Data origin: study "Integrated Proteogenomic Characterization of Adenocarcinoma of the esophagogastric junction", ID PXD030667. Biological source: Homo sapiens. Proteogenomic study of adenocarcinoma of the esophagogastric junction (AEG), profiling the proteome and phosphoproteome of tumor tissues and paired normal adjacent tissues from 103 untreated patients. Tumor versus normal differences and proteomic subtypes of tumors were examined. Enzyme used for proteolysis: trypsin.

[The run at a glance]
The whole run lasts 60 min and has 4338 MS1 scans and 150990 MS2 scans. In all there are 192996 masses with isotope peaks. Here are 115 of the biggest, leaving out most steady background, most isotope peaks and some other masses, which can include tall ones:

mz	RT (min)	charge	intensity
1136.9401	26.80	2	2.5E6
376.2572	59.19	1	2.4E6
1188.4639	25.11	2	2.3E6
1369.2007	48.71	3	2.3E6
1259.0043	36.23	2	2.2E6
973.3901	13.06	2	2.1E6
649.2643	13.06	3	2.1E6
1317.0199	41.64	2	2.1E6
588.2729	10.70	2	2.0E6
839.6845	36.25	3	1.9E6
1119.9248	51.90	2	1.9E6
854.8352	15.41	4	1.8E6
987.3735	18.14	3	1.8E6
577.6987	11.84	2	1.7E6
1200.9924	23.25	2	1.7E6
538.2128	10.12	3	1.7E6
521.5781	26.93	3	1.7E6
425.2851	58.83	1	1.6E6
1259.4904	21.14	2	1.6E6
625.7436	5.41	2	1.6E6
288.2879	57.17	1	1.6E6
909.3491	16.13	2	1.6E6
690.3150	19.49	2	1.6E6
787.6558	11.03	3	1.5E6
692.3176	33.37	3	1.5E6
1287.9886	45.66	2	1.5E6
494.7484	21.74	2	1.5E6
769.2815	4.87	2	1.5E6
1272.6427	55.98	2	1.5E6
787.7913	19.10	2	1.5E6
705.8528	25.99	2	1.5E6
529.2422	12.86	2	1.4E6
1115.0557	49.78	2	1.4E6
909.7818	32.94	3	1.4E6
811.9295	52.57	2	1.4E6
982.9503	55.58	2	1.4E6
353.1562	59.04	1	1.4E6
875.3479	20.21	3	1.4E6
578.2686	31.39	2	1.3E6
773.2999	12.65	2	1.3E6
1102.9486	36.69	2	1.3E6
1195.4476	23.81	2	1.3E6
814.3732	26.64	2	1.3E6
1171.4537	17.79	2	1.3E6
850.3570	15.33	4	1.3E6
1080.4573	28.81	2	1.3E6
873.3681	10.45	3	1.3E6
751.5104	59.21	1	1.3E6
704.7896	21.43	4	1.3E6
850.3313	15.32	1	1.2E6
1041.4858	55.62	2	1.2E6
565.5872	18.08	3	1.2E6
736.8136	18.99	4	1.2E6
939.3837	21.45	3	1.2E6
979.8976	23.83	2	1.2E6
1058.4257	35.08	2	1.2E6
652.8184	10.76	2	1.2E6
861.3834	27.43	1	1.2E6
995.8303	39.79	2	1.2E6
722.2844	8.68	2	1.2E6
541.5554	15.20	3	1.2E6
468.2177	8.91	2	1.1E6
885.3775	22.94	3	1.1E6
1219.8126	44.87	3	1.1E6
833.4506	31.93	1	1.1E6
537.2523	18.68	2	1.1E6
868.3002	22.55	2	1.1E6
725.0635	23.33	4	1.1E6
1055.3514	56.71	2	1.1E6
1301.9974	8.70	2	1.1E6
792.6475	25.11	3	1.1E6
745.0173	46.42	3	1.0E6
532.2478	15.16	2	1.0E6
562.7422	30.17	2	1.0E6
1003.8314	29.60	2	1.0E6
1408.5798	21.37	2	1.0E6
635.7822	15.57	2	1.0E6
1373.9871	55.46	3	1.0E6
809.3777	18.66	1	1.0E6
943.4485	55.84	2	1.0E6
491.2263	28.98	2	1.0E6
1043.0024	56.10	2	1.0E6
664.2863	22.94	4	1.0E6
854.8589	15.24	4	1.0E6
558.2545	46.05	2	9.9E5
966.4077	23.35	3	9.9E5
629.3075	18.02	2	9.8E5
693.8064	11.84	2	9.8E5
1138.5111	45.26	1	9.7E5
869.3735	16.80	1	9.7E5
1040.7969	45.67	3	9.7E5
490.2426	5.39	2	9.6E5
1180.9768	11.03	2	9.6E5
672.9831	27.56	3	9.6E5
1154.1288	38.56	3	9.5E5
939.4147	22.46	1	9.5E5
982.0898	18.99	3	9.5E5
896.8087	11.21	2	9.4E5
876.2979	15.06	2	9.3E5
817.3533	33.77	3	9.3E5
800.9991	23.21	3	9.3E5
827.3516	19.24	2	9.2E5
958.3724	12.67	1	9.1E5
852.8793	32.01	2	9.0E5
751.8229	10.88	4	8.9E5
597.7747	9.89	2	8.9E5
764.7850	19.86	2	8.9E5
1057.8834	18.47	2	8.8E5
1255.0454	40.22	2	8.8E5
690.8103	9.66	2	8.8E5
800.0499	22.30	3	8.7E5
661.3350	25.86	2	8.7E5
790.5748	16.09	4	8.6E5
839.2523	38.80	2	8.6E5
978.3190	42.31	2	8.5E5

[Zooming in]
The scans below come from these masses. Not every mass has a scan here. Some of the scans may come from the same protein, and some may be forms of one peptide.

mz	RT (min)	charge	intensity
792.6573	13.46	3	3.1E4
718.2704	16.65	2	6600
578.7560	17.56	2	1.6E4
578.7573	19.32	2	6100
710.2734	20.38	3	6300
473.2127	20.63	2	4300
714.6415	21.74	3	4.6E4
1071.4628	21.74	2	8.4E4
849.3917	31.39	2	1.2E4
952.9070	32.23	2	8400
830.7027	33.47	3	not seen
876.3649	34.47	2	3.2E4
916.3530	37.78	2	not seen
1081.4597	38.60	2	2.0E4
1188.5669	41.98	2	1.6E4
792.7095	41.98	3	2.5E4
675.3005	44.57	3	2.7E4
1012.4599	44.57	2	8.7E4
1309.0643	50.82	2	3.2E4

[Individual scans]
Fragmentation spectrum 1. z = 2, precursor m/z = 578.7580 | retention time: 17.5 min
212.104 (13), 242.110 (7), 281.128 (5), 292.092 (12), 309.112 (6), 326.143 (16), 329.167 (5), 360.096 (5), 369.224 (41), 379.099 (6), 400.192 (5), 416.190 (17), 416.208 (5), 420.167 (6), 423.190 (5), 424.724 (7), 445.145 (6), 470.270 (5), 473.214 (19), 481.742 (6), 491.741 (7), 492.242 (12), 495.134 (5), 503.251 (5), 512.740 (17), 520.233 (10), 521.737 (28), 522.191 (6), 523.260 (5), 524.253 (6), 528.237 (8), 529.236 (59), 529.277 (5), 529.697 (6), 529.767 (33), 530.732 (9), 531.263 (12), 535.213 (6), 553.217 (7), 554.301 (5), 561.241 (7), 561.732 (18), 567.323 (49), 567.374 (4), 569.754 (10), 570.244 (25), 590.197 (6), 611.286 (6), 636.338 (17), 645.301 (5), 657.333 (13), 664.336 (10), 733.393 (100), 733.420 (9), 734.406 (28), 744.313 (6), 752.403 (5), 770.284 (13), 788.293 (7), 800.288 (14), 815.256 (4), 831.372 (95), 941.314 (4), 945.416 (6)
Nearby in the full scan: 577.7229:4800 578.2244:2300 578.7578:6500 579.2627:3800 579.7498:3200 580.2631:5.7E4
Peak annotations:
- 212.104: b2
- 326.143: b3
- 369.224: y3
- 379.099: int. NPS[Phospho]
- 416.190: y7^2
- 470.270: y4
- 473.214: y8^2
- 521.737: y9^2
- 529.767: precursor-H3PO4^2
- 567.323: y5
- 569.754: precursor-H2O^2
- 570.244: precursor-NH3^2
- 590.197: b5
- 636.338: y6-H3PO4
- 733.393: y7-H3PO4
- 770.284: b7-H2O
- 788.293: b7
- 831.372: y7
- 945.416: y8
Best hit: NPNPS[Phospho]PTPPR, 99%
From: Histone acetyltransferase KAT2B (KAT2B, Q92831)

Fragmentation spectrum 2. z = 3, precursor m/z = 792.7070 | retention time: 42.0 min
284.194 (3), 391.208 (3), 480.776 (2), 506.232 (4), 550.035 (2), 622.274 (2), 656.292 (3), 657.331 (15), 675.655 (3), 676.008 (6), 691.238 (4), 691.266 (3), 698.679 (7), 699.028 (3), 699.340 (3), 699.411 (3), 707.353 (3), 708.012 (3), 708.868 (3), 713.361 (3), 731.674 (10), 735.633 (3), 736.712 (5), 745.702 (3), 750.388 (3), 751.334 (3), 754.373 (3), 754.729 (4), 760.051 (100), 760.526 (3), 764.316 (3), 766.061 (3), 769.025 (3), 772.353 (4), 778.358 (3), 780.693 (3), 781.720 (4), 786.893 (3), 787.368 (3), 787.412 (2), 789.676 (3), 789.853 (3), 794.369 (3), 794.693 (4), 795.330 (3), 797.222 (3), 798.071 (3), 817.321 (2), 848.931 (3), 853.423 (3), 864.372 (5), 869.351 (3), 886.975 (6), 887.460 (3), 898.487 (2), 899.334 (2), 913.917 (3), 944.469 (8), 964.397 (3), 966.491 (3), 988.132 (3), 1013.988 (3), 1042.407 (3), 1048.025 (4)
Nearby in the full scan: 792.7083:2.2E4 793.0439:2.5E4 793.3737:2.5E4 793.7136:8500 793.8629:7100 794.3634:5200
Peak annotations:
- 391.208: b4-H3PO4
- 506.232: b5-H3PO4
- 691.238: b6
- 760.051: precursor-H3PO4^3
- 853.423: b8-H3PO4
- 886.975: y16^2
- 944.469: y17^2
- 966.491: b9-H3PO4
Best hit: ALS[Phospho]HDSIFIPESGQDATRPVR, 90%
From: CRACD-like protein (CRACDL, Q6NV74)

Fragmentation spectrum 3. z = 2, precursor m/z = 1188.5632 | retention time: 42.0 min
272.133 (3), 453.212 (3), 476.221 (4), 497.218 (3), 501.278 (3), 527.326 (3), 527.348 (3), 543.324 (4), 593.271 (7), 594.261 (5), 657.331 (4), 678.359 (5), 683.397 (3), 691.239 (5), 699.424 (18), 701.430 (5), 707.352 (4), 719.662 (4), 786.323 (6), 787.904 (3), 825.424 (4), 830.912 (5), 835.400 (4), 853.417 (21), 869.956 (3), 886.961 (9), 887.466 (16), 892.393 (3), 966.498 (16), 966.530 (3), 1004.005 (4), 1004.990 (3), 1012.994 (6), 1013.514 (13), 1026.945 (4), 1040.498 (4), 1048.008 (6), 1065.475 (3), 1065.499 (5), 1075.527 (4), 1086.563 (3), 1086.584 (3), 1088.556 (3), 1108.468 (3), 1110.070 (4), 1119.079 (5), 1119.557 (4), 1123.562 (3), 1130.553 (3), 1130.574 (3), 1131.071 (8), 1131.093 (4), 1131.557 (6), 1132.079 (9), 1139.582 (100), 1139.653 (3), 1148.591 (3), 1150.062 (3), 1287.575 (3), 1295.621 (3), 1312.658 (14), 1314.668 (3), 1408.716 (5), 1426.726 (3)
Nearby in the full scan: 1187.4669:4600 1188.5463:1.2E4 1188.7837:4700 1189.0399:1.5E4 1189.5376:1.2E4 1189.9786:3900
Peak annotations:
- 453.212: int. HDSI
- 527.348: y4
- 593.271: b6-H3PO4
- 691.239: b6
- 699.424: y6
- 786.323: b7-H2O
- 853.417: b8-H3PO4
- 886.961: y16^2
- 887.466: y16^2 iso1
- 966.498: b9-H3PO4
- 1004.005: y18-H2O^2
- 1012.994: y18^2
- 1086.563: y10
- 1139.582: precursor-H3PO4^2
- 1295.621: y12-NH3
- 1312.658: y12
- 1408.716: y13-NH3
Best hit: ALS[Phospho]HDSIFIPESGQDATRPVR, 80%; else ALSHDS[Phospho]IFIPESGQDATRPVR, 10%
Localization is not certain.
From: CRACD-like protein (CRACDL, Q6NV74)

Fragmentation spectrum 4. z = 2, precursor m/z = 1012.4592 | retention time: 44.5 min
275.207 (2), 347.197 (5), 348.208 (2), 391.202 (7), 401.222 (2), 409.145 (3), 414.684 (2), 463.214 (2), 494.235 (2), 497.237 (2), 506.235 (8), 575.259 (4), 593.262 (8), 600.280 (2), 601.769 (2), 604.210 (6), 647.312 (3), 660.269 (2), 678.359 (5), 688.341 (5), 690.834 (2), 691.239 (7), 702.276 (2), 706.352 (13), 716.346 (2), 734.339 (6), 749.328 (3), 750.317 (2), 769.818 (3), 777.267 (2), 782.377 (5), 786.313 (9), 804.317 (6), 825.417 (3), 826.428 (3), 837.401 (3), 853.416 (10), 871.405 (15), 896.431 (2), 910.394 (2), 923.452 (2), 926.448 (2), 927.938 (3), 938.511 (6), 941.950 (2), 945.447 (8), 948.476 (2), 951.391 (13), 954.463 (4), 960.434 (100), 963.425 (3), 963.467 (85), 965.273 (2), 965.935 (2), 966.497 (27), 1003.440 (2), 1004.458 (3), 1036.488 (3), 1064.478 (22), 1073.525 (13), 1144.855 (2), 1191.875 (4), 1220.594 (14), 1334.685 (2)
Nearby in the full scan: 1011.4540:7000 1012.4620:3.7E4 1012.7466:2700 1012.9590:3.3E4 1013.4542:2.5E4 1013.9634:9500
Peak annotations:
- 391.202: b4-H3PO4
- 463.214: int. DSIF
- 506.235: b5-H3PO4
- 593.262: b6-H3PO4
- 604.210: b5
- 647.312: y6
- 691.239: b6
- 706.352: b7-H3PO4
- 734.339: y7
- 786.313: b7-H2O
- 804.317: b7
- 853.416: b8-H3PO4
- 871.405: y16-H3PO4^2
- 927.938: y17-H3PO4^2
- 951.391: b8
- 960.434: y9
- 963.467: precursor-H3PO4^2
- 966.497: b9-H3PO4
- 1003.440: precursor-H2O^2
- 1036.488: a9
- 1064.478: b9
- 1073.525: y10
- 1220.594: y11
Best hit: ALS[Phospho]HDSIFIPESGQDATR, 99%
From: CRACD-like protein (CRACDL, Q6NV74)

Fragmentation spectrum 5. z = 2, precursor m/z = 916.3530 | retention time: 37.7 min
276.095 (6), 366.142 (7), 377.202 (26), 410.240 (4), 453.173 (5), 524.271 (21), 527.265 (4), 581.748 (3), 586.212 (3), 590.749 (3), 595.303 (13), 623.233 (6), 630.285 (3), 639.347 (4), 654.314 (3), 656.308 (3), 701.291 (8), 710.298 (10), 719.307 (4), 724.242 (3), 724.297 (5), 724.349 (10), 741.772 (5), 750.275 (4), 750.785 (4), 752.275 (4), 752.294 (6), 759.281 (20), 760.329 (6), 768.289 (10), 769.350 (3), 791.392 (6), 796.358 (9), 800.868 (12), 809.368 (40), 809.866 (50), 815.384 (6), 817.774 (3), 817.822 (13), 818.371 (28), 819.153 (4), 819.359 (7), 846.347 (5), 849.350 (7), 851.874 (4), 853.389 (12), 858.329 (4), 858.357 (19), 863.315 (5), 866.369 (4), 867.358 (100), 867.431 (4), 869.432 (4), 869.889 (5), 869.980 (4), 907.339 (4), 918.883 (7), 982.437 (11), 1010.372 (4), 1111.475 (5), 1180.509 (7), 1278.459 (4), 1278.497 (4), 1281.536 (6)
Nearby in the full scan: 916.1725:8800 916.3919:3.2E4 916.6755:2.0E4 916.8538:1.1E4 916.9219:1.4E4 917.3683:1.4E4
Peak annotations:
- 366.142: b3
- 377.202: y3
- 453.173: b4
- 524.271: y4
- 590.749: y10-H3PO4^2
- 595.303: y5
- 623.233: b6-H3PO4
- 724.349: y6
- 768.289: y13-H3PO4^2
- 817.822: y14-H3PO4^2
- 853.389: y7
- 867.358: precursor-H3PO4^2
- 907.339: precursor-H2O^2
- 982.437: y8
- 1010.372: b9-H3PO4
- 1111.475: y9
- 1180.509: y10-H3PO4
- 1278.459: y10
- 1281.536: y11-H3PO4
Best hit: VVS[Phospho]STS[Phospho]EEEEAFTEK, 85%; else VVSS[Phospho]TS[Phospho]EEEEAFTEK, 15%
Localization is not certain.
From: Oxidation resistance protein 1 (OXR1, Q8N573)

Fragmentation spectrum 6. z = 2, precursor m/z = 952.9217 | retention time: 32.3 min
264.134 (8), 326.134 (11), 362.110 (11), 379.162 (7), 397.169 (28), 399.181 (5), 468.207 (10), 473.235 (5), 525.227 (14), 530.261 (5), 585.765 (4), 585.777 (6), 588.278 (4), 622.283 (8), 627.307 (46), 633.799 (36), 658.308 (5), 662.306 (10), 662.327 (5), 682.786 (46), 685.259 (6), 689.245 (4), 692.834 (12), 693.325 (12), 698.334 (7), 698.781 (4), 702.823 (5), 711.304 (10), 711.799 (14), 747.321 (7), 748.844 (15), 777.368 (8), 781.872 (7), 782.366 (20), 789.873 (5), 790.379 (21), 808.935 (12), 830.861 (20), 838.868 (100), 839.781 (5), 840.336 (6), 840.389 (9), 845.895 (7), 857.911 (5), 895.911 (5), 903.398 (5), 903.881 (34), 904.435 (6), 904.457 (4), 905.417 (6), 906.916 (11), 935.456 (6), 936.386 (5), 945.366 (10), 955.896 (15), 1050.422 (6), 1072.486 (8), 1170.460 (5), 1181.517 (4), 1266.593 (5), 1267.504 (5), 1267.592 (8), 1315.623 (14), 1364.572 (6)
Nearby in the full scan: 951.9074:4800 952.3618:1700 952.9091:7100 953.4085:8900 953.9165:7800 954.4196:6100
Peak annotations:
- 362.110: int. PPS[Phospho]
- 473.235: y5
- 530.261: y6
- 627.307: y7
- 685.259: int. PPS[Phospho]PPE
- 789.873: y17-H3PO4^2
- 838.868: y17^2
- 935.456: y10
- 1315.623: y14
Best hit: VEPPS[Phospho]PPEGPPNPGPDGGK, 90%
From: CRACD-like protein (CRACDL, Q6NV74)

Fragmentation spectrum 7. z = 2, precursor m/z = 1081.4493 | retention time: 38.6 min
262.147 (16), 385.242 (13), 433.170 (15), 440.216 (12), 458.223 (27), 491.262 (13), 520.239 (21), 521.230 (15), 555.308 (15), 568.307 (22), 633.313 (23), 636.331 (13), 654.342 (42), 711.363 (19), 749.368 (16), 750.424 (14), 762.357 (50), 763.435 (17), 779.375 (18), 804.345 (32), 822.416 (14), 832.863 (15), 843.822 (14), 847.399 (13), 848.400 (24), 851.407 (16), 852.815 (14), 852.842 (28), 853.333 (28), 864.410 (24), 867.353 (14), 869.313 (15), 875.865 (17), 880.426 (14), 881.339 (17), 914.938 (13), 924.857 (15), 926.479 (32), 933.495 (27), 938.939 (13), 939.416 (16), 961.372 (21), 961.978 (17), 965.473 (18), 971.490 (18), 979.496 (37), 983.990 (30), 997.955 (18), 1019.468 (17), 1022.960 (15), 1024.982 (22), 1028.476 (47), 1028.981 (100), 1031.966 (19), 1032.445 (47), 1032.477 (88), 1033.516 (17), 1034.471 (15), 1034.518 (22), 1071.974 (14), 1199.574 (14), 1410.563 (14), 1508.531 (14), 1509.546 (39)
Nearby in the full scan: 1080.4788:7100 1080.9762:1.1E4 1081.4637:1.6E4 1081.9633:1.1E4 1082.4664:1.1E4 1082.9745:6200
Peak annotations:
- 262.147: y2
- 440.216: b5-H2O
- 458.223: b5
- 520.239: y4
- 633.313: y5
- 636.331: b7-H2O
- 654.342: b7
- 711.363: b8
- 762.357: y6
- 843.822: y14-H2O^2
- 852.842: y14^2
- 875.865: y16-H3PO4^2
- 881.339: y15^2
- 924.857: y16^2
- 1032.445: precursor-H3PO4^2
- 1410.563: y12-H3PO4
- 1508.531: y12
Best hit: AIESGPVGYDS[Phospho]EDELEESR, 95%; else AIESGPVGY[Phospho]DSEDELEESR, 5%
Localization is not certain.
From: CRACD-like protein (CRACDL, Q6NV74)

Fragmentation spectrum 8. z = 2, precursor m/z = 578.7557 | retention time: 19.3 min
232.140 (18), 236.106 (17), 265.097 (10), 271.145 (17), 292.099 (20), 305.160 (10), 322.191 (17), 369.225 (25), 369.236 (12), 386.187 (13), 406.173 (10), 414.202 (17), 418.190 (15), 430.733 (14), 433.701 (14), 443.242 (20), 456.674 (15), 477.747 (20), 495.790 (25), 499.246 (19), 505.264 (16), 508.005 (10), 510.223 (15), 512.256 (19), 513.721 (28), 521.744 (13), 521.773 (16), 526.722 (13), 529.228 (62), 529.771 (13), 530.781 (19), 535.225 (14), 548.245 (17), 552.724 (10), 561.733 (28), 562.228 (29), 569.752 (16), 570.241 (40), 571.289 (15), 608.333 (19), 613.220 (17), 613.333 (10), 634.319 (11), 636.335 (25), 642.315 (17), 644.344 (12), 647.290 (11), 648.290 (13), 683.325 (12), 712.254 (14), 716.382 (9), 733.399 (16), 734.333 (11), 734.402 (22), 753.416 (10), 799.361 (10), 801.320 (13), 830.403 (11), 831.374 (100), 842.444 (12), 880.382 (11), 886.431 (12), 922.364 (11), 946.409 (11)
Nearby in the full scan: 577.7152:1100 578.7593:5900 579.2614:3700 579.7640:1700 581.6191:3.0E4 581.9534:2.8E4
The same precursor as scan 1, but 2 min later. A modification may sit on another residue here, which would move the fragments between the two sites. Recurring here: scan 1's y3, y7 and y9^2.
Peak annotations:
- 369.225: y3
- 406.173: b4-NH3
- 510.223: b5
- 521.744: y9^2
- 529.771: precursor-H3PO4^2
- 569.752: precursor-H2O^2
- 570.241: precursor-NH3^2
- 636.335: y6-H3PO4
- 647.290: y5
- 733.399: y7-H3PO4
- 734.333: y6
- 831.374: y7
Best hit: NPNPSPT[Phospho]PPR, 95%
From: Histone acetyltransferase KAT2B (KAT2B, Q92831)

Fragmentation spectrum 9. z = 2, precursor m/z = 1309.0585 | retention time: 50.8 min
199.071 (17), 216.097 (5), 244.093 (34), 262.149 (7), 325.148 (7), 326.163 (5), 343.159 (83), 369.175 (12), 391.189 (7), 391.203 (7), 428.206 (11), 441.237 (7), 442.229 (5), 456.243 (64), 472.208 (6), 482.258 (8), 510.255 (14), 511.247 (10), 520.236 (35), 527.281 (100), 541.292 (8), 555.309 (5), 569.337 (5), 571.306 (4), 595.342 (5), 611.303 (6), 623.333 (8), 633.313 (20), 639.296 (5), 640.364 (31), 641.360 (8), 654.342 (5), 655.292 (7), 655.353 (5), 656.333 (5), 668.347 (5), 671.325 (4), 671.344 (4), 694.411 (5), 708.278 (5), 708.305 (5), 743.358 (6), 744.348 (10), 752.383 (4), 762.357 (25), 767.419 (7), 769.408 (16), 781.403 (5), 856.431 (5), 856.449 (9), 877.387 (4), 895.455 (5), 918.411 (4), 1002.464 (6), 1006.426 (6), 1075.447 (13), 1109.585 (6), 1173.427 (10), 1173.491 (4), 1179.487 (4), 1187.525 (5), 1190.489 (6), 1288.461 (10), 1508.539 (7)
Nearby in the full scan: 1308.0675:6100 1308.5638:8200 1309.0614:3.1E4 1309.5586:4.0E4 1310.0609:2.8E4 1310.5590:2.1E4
Compared with scan 7, this peptide measures about 455.22 Da heavier. The peaks in common include scan 7's y2, y4, y5, y6 and y12. Moved by the same mass: that scan's b7 to 1109.585 (b11 here).
Peak annotations:
- 216.097: a2
- 244.093: b2
- 262.149: y2
- 325.148: b3-H2O
- 343.159: b3
- 391.189: y3
- 456.243: b4
- 510.255: b5-NH3
- 520.236: y4
- 527.281: b5
- 623.333: b6-NH3
- 633.313: y5
- 640.364: b6
- 744.348: y6-H2O
- 752.383: b7-NH3
- 762.357: y6
- 769.408: b7
- 856.449: b8
- 877.387: y7
- 895.455: b9-H2O
- 1006.426: y8
- 1075.447: y9-H3PO4
- 1109.585: b11
- 1173.427: y9
- 1187.525: y21^2
- 1190.489: y10-H3PO4
- 1288.461: y10
- 1508.539: y12
Best hit: NEVIAIESGPVGYDS[Phospho]EDELEESR, 99%
From: CRACD-like protein (CRACDL, Q6NV74)

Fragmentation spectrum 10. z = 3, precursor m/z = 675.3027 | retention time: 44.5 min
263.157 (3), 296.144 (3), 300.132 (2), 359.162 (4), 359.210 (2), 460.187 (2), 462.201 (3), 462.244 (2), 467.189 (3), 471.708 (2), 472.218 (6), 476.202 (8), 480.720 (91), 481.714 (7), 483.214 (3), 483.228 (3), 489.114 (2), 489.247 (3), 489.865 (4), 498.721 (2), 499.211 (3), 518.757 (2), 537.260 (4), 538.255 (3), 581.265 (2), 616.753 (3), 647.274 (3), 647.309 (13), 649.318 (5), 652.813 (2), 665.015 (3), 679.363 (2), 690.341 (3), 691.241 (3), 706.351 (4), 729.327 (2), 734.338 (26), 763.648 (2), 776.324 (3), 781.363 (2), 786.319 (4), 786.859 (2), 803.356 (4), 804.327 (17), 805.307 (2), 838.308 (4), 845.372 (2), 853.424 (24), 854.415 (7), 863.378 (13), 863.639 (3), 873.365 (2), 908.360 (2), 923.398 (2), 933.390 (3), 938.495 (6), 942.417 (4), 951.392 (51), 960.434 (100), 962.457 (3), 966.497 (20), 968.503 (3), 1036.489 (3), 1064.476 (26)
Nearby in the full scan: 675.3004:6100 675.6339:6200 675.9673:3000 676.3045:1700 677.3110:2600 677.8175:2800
Same neutral mass as scan 4, at another charge and at about the same time. Shared peaks include that scan's b6, b7, b8, b9, y6, y7 and y9.
Peak annotations:
- 359.162: y7-NH3^2
- 467.189: b8-H2O^2
- 476.202: b8^2
- 480.720: y9^2
- 499.211: int. PESGQ
- 537.260: y10^2
- 581.265: b10^2
- 647.309: y6
- 691.241: b6
- 706.351: b7-H3PO4
- 734.338: y7
- 786.319: b7-H2O
- 804.327: b7
- 845.372: y8-H2O
- 853.424: b8-H3PO4
- 863.378: y8
- 923.398: a8
- 933.390: b8-H2O
- 942.417: y9-H2O
- 951.392: b8
- 960.434: y9
- 966.497: b9-H3PO4
- 1064.476: b9
Best hit: ALS[Phospho]HDSIFIPESGQDATR, 70%; else ALSHDS[Phospho]IFIPESGQDATR, 20%
Localization is not certain.
From: CRACD-like protein (CRACDL, Q6NV74)

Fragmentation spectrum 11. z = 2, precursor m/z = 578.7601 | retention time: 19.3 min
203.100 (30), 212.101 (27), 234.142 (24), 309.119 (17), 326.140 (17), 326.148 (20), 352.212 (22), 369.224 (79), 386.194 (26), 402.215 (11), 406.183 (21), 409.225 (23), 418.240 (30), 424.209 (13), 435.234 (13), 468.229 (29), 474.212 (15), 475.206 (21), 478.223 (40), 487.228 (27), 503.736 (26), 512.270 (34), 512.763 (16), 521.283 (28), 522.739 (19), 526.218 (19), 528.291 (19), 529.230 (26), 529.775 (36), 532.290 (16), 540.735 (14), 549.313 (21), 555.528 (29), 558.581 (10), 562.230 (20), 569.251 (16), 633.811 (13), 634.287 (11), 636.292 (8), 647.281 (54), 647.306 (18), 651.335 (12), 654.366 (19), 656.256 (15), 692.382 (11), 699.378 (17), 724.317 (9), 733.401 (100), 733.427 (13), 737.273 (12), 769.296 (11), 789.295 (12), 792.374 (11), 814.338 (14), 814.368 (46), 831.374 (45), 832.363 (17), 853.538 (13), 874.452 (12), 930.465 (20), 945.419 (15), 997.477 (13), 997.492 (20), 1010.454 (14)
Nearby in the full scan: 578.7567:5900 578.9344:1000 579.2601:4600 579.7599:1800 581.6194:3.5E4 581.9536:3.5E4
Same precursor as scan 1, but 2 min later. A modification may sit on another residue here, which would move the fragments between the two sites. The peaks in common include scan 1's b2, b3, y3, y7 and y8.
Peak annotations:
- 212.101: b2
- 309.119: b3-NH3
- 326.148: b3
- 369.224: y3
- 529.775: precursor-H3PO4^2
- 549.313: y5-H3PO4
- 647.281: y5
- 733.401: y7-H3PO4
- 814.338: y7-NH3
- 831.374: y7
- 945.419: y8
Best hit: NPNPSPT[Phospho]PPR, 85%
From: Histone acetyltransferase KAT2B (KAT2B, Q92831)

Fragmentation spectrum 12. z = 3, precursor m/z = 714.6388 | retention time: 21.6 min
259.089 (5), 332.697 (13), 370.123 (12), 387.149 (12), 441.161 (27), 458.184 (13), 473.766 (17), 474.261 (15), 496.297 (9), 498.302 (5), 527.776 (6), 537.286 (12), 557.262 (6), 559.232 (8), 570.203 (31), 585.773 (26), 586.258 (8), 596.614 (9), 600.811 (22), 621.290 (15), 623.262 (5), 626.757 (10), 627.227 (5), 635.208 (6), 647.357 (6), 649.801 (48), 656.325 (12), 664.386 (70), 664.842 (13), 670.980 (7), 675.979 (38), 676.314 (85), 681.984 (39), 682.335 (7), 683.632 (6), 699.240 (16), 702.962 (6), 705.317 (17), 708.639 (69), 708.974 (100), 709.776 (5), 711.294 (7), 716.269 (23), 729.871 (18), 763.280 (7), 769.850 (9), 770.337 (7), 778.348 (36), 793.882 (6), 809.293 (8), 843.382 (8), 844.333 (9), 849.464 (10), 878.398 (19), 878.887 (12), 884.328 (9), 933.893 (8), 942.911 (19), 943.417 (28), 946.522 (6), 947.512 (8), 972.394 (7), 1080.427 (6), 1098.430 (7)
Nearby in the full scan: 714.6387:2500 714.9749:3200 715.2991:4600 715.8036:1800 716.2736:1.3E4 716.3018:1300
Peak annotations:
- 259.089: int. EE
- 332.697: y6^2
- 370.123: b3-NH3
- 387.149: b3
- 441.161: b4-NH3
- 458.184: b4
- 473.766: y9^2
- 496.297: y4
- 557.262: y10^2
- 570.203: b5-NH3
- 585.773: y11^2
- 600.811: y13-H3PO4^2
- 621.290: y12^2
- 647.357: y6-NH3
- 649.801: y13^2
- 664.386: y6
- 664.842: y14-H3PO4^2
- 681.984: precursor-H3PO4^3
- 699.240: b6-NH3
- 705.317: y14-NH3^2
- 708.639: precursor-H2O^3
- 708.974: precursor-NH3^3
- 716.269: b6
- 778.348: y15^2
- 793.882: y16-H3PO4^2
- 844.333: b7
- 849.464: y8
- 878.398: y17^2
- 884.328: b8-NH3
- 942.911: y18^2
- 943.417: y18^2 iso1
- 946.522: y9
- 972.394: b9
- 1098.430: b11-H3PO4
Best hit: QEEAEEQGAGS[Phospho]PGQPAHLAR, 99%
From: Pleckstrin homology domain-containing family F member 1 (PLEKHF1, Q96S99)

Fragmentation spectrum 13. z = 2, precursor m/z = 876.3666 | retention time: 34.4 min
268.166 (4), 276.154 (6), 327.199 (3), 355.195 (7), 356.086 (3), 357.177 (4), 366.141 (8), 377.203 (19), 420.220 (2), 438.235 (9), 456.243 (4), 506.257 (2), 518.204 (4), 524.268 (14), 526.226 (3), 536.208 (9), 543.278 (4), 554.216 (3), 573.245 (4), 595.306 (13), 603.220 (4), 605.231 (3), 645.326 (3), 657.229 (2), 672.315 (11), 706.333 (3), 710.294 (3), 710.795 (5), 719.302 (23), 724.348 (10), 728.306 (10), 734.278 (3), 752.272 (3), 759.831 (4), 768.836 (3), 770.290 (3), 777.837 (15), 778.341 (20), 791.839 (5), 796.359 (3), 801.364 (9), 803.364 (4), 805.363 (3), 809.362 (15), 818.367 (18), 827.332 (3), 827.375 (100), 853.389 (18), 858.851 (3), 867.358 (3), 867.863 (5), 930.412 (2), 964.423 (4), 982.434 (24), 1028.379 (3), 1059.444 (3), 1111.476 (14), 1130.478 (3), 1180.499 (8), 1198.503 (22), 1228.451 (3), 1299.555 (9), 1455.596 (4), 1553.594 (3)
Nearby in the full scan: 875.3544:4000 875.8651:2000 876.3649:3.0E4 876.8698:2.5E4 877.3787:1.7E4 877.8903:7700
Relative to scan 5, this peptide measures about 79.97 Da lighter. The peaks in common include scan 5's b3, y3, y4, y5, y6, y7, y8 and y9. Shifted by that mass: that scan's y10 to 1198.503.
Peak annotations:
- 268.166: b3-H3PO4
- 276.154: y2
- 355.195: b4-H3PO4
- 356.086: int. S[Phospho]ST
- 366.141: b3
- 377.203: y3
- 456.243: b5-H3PO4
- 506.257: y4-H2O
- 524.268: y4
- 526.226: a5
- 536.208: b5-H2O
- 543.278: b6-H3PO4
- 554.216: b5
- 595.306: y5
- 672.315: b7-H3PO4
- 706.333: y6-H2O
- 724.348: y6
- 728.306: y13-H3PO4^2
- 770.290: b7
- 777.837: y14-H3PO4^2
- 778.341: y14-H3PO4^2 iso1
- 801.364: b8-H3PO4
- 827.375: precursor-H3PO4^2
- 853.389: y7
- 867.358: precursor-H2O^2
- 867.863: precursor-H2O^2 iso1
- 930.412: b9-H3PO4
- 964.423: y8-H2O
- 982.434: y8
- 1028.379: b9
- 1059.444: b10-H3PO4
- 1111.476: y9
- 1130.478: b11-H3PO4
- 1180.499: y10-H2O
- 1198.503: y10
- 1228.451: b11
- 1299.555: y11
- 1455.596: y13-H3PO4
- 1553.594: y13
Best hit: VVS[Phospho]STSEEEEAFTEK, 98%
From: Oxidation resistance protein 1 (OXR1, Q8N573)

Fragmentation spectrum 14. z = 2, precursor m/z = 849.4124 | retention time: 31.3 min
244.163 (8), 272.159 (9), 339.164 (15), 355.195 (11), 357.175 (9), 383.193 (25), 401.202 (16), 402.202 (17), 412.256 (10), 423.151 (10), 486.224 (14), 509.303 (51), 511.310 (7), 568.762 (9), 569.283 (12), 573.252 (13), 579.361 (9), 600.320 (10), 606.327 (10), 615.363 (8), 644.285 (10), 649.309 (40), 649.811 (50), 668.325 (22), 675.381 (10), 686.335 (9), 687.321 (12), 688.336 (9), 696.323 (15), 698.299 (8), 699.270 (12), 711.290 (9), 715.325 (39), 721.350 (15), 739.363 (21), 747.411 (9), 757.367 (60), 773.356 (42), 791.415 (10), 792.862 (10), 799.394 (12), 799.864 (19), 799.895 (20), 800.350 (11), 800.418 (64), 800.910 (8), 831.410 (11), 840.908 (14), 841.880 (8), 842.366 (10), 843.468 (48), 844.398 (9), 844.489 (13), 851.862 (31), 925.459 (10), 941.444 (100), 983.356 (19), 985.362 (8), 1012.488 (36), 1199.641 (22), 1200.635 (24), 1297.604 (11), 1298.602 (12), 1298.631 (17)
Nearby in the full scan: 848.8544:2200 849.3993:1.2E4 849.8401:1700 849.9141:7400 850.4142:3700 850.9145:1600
Peak annotations:
- 244.163: y2
- 272.159: b3
- 357.175: int. PSTA
- 383.193: b4-H2O
- 401.202: b4
- 412.256: y4
- 509.303: y5
- 600.320: y13-H3PO4^2
- 649.309: y13^2
- 649.811: y13^2 iso1
- 668.325: b7-H2O
- 675.381: y7-H3PO4
- 686.335: b7
- 739.363: b8-H2O
- 757.367: b8
- 773.356: y7
- 792.862: y16^2
- 800.418: precursor-H3PO4^2
- 840.908: precursor-NH3^2
- 843.468: y9-H3PO4
- 844.398: y8
- 925.459: b10
- 941.444: y9
- 1012.488: y10
- 1199.641: y13-H3PO4
- 1200.635: y13-H3PO4 iso1
- 1297.604: y13
- 1298.602: y13 iso1
Best hit: IGTEPSTAPAPS[Phospho]PPAPK, 99%
From: CRACD-like protein (CRACDL, Q6NV74)

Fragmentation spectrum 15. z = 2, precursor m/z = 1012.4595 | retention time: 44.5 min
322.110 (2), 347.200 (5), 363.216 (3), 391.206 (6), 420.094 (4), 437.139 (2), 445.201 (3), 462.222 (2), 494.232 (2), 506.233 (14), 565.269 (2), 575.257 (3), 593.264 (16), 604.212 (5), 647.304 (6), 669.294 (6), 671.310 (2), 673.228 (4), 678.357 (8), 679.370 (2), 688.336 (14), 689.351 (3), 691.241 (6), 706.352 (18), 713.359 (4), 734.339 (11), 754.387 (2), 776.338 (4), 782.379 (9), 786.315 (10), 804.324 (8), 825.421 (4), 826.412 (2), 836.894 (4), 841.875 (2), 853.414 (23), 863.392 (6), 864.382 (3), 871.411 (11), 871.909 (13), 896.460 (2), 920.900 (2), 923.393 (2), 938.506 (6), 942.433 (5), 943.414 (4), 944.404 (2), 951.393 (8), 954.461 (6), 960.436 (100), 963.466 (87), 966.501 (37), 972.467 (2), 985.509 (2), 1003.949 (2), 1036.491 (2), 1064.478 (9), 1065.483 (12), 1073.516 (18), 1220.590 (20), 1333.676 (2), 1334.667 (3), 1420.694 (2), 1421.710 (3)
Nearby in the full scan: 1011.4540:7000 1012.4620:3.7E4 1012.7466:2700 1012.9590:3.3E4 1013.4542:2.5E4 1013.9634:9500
Same precursor as scan 4 and at about the same time. The peaks in common include that scan's b7, b8, b9, y6, y7, y9, y10 and y11.
Peak annotations:
- 347.200: y3
- 391.206: b4-H3PO4
- 445.201: y4-NH3
- 462.222: y4
- 506.233: b5-H3PO4
- 593.264: b6-H3PO4
- 604.212: b5
- 647.304: y6
- 673.228: b6-H2O
- 691.241: b6
- 706.352: b7-H3PO4
- 734.339: y7
- 786.315: b7-H2O
- 804.324: b7
- 836.894: y15^2
- 853.414: b8-H3PO4
- 863.392: y8
- 871.411: y16-H3PO4^2
- 871.909: y16-H3PO4^2 iso1
- 923.393: a8
- 942.433: y9-H2O
- 943.414: y9-NH3
- 951.393: b8
- 960.436: y9
- 963.466: precursor-H3PO4^2
- 966.501: b9-H3PO4
- 1003.949: precursor-NH3^2
- 1064.478: b9
- 1065.483: b9 iso1
- 1073.516: y10
- 1220.590: y11
- 1333.676: y12
- 1420.694: y13
Best hit: ALS[Phospho]HDSIFIPESGQDATR, 99%
From: CRACD-like protein (CRACDL, Q6NV74)

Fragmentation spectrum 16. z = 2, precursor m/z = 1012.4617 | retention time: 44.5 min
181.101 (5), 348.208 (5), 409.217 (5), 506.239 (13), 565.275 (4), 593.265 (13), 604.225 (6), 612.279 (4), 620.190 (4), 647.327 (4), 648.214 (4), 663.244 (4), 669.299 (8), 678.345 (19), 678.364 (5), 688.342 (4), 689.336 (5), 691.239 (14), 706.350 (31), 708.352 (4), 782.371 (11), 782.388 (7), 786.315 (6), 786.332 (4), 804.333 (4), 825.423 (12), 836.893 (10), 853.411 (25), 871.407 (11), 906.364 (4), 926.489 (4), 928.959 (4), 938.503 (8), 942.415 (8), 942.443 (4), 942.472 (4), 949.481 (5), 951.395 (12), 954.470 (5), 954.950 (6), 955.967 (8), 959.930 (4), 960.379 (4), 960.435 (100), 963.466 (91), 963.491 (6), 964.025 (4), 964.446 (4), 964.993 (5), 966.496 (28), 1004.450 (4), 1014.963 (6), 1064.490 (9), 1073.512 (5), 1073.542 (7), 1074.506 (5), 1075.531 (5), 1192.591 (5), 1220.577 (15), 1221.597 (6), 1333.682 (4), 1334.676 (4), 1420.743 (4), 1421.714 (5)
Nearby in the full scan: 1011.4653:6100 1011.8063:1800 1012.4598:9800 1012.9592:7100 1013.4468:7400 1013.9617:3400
Same precursor as scan 15 and at about the same time. Recurring here: that scan's b7, b8, b9, y9, y10, y11, y12 and y15^2.
Peak annotations:
- 506.239: b5-H3PO4
- 593.265: b6-H3PO4
- 663.244: a6
- 691.239: b6
- 706.350: b7-H3PO4
- 786.315: b7-H2O
- 804.333: b7
- 836.893: y15^2
- 853.411: b8-H3PO4
- 871.407: y16-H3PO4^2
- 942.415: y9-H2O
- 951.395: b8
- 960.435: y9
- 963.466: precursor-H3PO4^2
- 966.496: b9-H3PO4
- 1064.490: b9
- 1073.512: y10
- 1074.506: y10 iso1
- 1192.591: b11-H3PO4
- 1220.577: y11
- 1333.682: y12
- 1334.676: y12 iso1
Best hit: ALS[Phospho]HDSIFIPESGQDATR, 75%; else ALSHDS[Phospho]IFIPESGQDATR, 15%
Localization is not certain.
From: CRACD-like protein (CRACDL, Q6NV74)

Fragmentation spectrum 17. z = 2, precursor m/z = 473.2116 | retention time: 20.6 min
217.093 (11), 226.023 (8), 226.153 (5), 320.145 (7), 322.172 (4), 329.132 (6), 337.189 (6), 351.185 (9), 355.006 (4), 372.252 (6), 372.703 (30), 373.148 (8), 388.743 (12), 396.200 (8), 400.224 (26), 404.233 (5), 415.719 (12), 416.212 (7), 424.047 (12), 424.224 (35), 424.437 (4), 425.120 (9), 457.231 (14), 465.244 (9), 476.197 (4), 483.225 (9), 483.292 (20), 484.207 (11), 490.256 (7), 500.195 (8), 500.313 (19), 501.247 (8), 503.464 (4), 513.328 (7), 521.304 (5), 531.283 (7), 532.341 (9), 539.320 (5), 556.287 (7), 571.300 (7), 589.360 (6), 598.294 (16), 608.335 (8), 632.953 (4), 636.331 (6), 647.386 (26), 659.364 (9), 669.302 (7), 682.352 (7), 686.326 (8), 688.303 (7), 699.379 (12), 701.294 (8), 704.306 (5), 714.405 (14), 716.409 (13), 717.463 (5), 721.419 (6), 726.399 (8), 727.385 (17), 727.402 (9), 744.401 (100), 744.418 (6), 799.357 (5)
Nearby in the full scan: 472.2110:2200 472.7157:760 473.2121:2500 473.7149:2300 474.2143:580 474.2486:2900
Peak annotations:
- 226.153: y2-H2O
- 424.224: precursor-H3PO4^2
- 476.197: b4-H3PO4
- 483.292: y4-NH3
- 500.313: y4
- 647.386: y5
- 716.409: y6-H3PO4
Best hit: MS[Phospho]FQKPK, 99%
From: Oxidation resistance protein 1 (OXR1, Q8N573)

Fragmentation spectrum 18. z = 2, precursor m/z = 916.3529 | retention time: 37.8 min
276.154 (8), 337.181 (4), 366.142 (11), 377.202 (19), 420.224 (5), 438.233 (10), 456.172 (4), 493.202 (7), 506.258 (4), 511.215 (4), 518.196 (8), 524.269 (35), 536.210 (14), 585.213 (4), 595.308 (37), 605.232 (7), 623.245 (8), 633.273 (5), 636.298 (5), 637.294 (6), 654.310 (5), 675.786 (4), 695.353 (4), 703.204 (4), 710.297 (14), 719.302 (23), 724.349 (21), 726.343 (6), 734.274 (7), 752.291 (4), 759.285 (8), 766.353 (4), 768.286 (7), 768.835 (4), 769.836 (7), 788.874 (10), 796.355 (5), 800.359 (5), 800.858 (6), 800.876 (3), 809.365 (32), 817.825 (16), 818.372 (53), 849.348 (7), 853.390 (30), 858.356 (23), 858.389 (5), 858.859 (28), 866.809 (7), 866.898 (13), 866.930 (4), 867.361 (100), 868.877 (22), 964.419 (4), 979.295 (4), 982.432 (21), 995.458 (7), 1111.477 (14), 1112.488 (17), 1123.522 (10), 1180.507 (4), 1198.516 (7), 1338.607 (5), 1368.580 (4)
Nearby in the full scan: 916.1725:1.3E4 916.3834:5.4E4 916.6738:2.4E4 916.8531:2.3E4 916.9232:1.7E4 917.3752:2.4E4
The same precursor as scan 5 and at about the same time. A modification may sit on another residue here, which would move the fragments between the two sites. Recurring here: that scan's b3, y3, y4, y5, y6, y7, y8 and y9.
Peak annotations:
- 276.154: y2
- 366.142: b3
- 377.202: y3
- 506.258: y4-H2O
- 524.269: y4
- 536.210: b5-H3PO4
- 595.308: y5
- 623.245: b6-H3PO4
- 703.204: b6-H2O
- 724.349: y6
- 752.291: b7-H3PO4
- 768.286: y13-H3PO4^2
- 817.825: y14-H3PO4^2
- 853.390: y7
- 866.809: y14^2
- 867.361: precursor-H3PO4^2
- 964.419: y8-H2O
- 979.295: b8
- 982.432: y8
- 1111.477: y9
- 1112.488: y9 iso1
- 1180.507: y10-H2O
- 1198.516: y10
- 1368.580: y12-H3PO4
Best hit: VVS[Phospho]S[Phospho]TSEEEEAFTEK, 80%; else VVS[Phospho]ST[Phospho]SEEEEAFTEK, 15%
Localization is not certain.
From: Oxidation resistance protein 1 (OXR1, Q8N573)

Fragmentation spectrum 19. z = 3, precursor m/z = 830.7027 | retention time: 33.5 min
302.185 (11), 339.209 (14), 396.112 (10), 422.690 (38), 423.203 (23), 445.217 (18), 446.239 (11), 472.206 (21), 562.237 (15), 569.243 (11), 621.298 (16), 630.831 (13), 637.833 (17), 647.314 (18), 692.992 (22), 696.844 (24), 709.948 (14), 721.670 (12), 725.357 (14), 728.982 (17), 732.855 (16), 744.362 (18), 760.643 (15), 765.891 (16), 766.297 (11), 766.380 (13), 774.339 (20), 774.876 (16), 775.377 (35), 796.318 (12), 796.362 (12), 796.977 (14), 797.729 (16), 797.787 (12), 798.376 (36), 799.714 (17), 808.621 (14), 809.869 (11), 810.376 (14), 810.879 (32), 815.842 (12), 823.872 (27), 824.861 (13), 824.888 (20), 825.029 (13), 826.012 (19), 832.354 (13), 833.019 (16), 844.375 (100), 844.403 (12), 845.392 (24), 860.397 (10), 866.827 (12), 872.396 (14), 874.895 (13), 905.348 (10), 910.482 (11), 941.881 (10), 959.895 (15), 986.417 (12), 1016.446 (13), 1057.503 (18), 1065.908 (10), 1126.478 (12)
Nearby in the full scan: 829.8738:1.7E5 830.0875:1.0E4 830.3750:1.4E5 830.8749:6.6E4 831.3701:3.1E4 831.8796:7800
Peak annotations:
- 422.690: y8^2
- 446.239: y4
- 696.844: b14-H3PO4^2
- 725.357: b15-H3PO4^2
- 774.339: b15^2
- 774.876: b16-H3PO4^2
- 823.872: b16^2
- 825.029: precursor-NH3^3
- 844.375: y8
- 872.396: b17^2
- 1057.503: y11
Best hit: LQHSS[Phospho]ALTASVEEGGVPGEDPSSR, 20%; else LQHS[Phospho]SALTASVEEGGVPGEDPSSR, 15%; else LQHSSALTAS[Phospho]VEEGGVPGEDPSSR, 15%; else LQHSSALT[Phospho]ASVEEGGVPGEDPSSR, 5%
Localization is not certain.
From: CRACD-like protein (CRACDL, Q6NV74), if the peptide is right

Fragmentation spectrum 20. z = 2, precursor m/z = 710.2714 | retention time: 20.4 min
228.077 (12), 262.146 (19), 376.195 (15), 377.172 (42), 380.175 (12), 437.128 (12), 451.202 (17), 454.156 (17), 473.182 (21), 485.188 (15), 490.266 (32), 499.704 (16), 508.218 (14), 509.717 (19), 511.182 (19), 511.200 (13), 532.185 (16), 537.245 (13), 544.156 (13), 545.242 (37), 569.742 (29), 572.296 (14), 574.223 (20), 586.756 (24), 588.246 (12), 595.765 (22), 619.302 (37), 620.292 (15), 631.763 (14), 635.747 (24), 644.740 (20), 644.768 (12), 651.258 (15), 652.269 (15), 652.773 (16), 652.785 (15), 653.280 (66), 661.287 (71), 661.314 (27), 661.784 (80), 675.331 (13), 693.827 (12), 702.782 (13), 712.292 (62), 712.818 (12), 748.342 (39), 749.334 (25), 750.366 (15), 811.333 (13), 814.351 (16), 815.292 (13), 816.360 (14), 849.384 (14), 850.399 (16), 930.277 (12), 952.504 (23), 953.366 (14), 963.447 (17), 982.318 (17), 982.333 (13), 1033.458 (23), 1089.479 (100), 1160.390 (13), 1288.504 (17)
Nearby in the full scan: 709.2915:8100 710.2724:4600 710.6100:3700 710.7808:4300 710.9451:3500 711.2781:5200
Peak annotations:
- 262.146: y2
- 377.172: y3
- 473.182: b5-H3PO4
- 490.266: y4
- 545.242: y10-H3PO4^2
- 574.223: b6-H3PO4
- 595.765: y11-H3PO4^2
- 619.302: y5
- 635.747: y11-H2O^2
- 644.768: y11^2
- 661.287: precursor-H3PO4^2
- 661.784: precursor-H3PO4^2 iso1
- 748.342: y6
- 849.384: y7
- 930.277: b8
- 963.447: y8
- 1089.479: y10-H3PO4
- 1288.504: y11
Best hit: MTGS[Phospho]NTEEIDSR, 99%
From: Oxidation resistance protein 1 (OXR1, Q8N573)

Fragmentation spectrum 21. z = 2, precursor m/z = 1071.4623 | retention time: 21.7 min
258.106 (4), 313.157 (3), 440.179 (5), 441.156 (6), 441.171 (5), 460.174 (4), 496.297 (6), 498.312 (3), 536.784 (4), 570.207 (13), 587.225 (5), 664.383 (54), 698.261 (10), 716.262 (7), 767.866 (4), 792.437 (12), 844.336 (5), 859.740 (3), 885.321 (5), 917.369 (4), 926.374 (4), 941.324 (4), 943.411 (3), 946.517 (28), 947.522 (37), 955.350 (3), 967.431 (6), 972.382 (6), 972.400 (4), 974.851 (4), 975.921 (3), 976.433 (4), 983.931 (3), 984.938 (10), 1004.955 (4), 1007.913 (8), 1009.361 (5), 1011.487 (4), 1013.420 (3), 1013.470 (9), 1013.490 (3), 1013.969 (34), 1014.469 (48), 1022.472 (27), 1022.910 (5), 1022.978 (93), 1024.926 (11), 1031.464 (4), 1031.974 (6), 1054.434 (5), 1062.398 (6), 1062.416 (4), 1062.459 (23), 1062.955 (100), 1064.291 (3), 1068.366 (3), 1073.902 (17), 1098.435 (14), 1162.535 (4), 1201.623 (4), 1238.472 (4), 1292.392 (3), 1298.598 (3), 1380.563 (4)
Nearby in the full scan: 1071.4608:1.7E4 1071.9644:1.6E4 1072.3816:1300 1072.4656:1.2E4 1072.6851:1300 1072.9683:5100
Same neutral mass as scan 12, at another charge and at about the same time. Recurring here: that scan's b6, b7, b9, y4, y6 and y9.
Peak annotations:
- 258.106: b2
- 440.179: b4-H2O
- 441.156: b4-NH3
- 496.297: y4
- 536.784: y11-H3PO4^2
- 570.207: b5-NH3
- 587.225: b5
- 664.383: y6
- 698.261: b6-H2O
- 716.262: b6
- 792.437: y7
- 844.336: b7
- 946.517: y9
- 955.350: b9-NH3
- 972.382: b9
- 1022.472: precursor-H3PO4^2
- 1062.459: precursor-H2O^2
- 1062.955: precursor-NH3^2
- 1098.435: b11-H3PO4
- 1298.598: y13
- 1380.563: b14-H3PO4
Best hit: QEEAEEQGAGS[Phospho]PGQPAHLAR, 90%
From: Pleckstrin homology domain-containing family F member 1 (PLEKHF1, Q96S99)

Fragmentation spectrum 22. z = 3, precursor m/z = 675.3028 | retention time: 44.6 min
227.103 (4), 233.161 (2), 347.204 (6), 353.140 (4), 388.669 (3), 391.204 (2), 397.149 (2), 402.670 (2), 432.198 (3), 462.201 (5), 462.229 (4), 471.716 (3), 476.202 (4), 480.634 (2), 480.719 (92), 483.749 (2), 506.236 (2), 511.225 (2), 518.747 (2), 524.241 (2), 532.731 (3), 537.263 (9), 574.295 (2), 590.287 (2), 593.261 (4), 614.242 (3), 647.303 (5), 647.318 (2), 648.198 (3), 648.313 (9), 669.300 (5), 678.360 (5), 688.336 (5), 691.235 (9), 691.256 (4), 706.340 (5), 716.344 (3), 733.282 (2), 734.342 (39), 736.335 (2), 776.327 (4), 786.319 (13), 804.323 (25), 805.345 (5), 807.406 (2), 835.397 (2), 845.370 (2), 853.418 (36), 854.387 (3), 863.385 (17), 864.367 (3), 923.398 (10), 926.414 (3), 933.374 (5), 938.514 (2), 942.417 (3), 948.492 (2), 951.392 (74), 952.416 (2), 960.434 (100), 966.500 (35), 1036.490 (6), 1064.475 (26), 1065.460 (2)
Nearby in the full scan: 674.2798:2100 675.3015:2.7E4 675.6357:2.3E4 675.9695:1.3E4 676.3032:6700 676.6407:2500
Same neutral mass as scan 4, in a different charge state and at about the same time. Recurring here: that scan's b6, b7, b8, b9, y6, y7 and y9.
Peak annotations:
- 227.103: int. PE
- 347.204: y3
- 391.204: b4-H3PO4
- 402.670: b7^2
- 432.198: y8^2
- 462.229: y4
- 471.716: y9-H2O^2
- 476.202: b8^2
- 480.719: y9^2
- 483.749: b9-H3PO4^2
- 506.236: b5-H3PO4
- 537.263: y10^2
- 590.287: y5
- 593.261: b6-H3PO4
- 614.242: int. PESGQD
- 647.303: y6
- 669.300: precursor-H2O^3
- 691.235: b6
- 706.340: b7-H3PO4
- 716.344: y7-H2O
- 734.342: y7
- 776.327: a7
- 786.319: b7-H2O
- 804.323: b7
- 845.370: y8-H2O
- 853.418: b8-H3PO4
- 863.385: y8
- 923.398: a8
- 933.374: b8-H2O
- 942.417: y9-H2O
- 951.392: b8
- 960.434: y9
- 966.500: b9-H3PO4
- 1036.490: a9
- 1064.475: b9
Best hit: ALS[Phospho]HDSIFIPESGQDATR, 85%; else ALSHDS[Phospho]IFIPESGQDATR, 15%
Localization is not certain.
From: CRACD-like protein (CRACDL, Q6NV74)

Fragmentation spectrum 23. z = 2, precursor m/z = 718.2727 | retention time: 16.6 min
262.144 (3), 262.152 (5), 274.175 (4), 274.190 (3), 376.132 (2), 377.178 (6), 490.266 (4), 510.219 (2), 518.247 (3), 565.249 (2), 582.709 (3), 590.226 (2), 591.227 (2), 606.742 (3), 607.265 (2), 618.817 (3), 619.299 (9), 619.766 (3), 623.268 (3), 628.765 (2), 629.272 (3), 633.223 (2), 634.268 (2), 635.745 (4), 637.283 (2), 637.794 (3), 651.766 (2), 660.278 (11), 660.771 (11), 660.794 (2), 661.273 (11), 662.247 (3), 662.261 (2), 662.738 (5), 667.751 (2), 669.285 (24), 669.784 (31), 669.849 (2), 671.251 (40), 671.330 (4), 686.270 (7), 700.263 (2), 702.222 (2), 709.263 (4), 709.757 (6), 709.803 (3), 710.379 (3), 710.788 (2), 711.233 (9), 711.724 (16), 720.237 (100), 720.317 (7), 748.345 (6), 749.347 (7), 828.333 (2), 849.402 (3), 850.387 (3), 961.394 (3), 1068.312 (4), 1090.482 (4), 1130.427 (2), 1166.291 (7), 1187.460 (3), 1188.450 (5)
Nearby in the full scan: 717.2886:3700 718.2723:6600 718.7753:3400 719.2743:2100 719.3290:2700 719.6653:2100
Compared with scan 20, the neutral mass is about 16.00 Da heavier. Recurring here: that scan's y2, y3, y4, y5, y6 and y7.
Peak annotations:
- 262.152: y2
- 377.178: y3
- 490.266: y4
- 590.226: b6-H3PO4
- 619.299: y5
- 635.745: y11-H2O^2
- 669.285: precursor-H3PO4^2
- 669.784: precursor-H3PO4^2 iso1
- 709.263: precursor-H2O^2
- 709.757: precursor-NH3^2
- 748.345: y6
- 849.402: y7
- 961.394: b9-H3PO4
- 1130.427: y9
- 1187.460: y10
Best hit: M[Oxidation]TGS[Phospho]NTEEIDSR, 95%
From: Oxidation resistance protein 1 (OXR1, Q8N573)

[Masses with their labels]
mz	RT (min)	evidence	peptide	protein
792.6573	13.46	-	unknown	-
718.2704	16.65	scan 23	M[Oxidation]TGS[Phospho]NTEEIDSR	OXR1
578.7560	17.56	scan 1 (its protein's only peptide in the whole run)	NPNPS[Phospho]PTPPR	KAT2B (rests on one peptide)
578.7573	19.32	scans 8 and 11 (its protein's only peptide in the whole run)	NPNPSPT[Phospho]PPR	KAT2B (rests on one peptide)
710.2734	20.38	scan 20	MTGS[Phospho]NTEEIDSR	OXR1
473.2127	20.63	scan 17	MS[Phospho]FQKPK	OXR1
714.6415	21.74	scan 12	QEEAEEQGAGS[Phospho]PGQPAHLAR	PLEKHF1
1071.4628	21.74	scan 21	QEEAEEQGAGS[Phospho]PGQPAHLAR	PLEKHF1
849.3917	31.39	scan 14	IGTEPSTAPAPS[Phospho]PPAPK	CRACDL
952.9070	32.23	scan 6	VEPPS[Phospho]PPEGPPNPGPDGGK	CRACDL
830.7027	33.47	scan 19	LQHSS[Phospho]ALTASVEEGGVPGEDPSSR (only a guess)	CRACDL, if the peptide is right
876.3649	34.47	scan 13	VVS[Phospho]STSEEEEAFTEK	OXR1
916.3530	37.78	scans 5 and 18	VVS[Phospho]STS[Phospho]EEEEAFTEK (site uncertain)	OXR1
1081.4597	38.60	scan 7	AIESGPVGYDS[Phospho]EDELEESR (site uncertain)	CRACDL
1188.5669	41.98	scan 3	ALS[Phospho]HDSIFIPESGQDATRPVR (site uncertain)	CRACDL
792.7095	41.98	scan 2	ALS[Phospho]HDSIFIPESGQDATRPVR	CRACDL
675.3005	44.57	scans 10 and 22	ALS[Phospho]HDSIFIPESGQDATR (site uncertain)	CRACDL
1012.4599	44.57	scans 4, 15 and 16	ALS[Phospho]HDSIFIPESGQDATR	CRACDL
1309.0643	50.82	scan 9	NEVIAIESGPVGYDS[Phospho]EDELEESR	CRACDL

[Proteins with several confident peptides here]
- Scans 2, 3, 4, 6, 7, 9, 10, 14, 15, 16 and 22: 6 peptides of CRACD-like protein (CRACDL, Q6NV74). These scans cover residues 61-83, 90-110, 352-370 and 479-495 of its 962 residues. Scan 19 may belong here too.
- Scans 5, 13, 17, 18, 20 and 23: 3 peptides of Oxidation resistance protein 1 (OXR1, Q8N573). These scans cover residues 90-96, 199-213 and 304-315 of its 874 residues.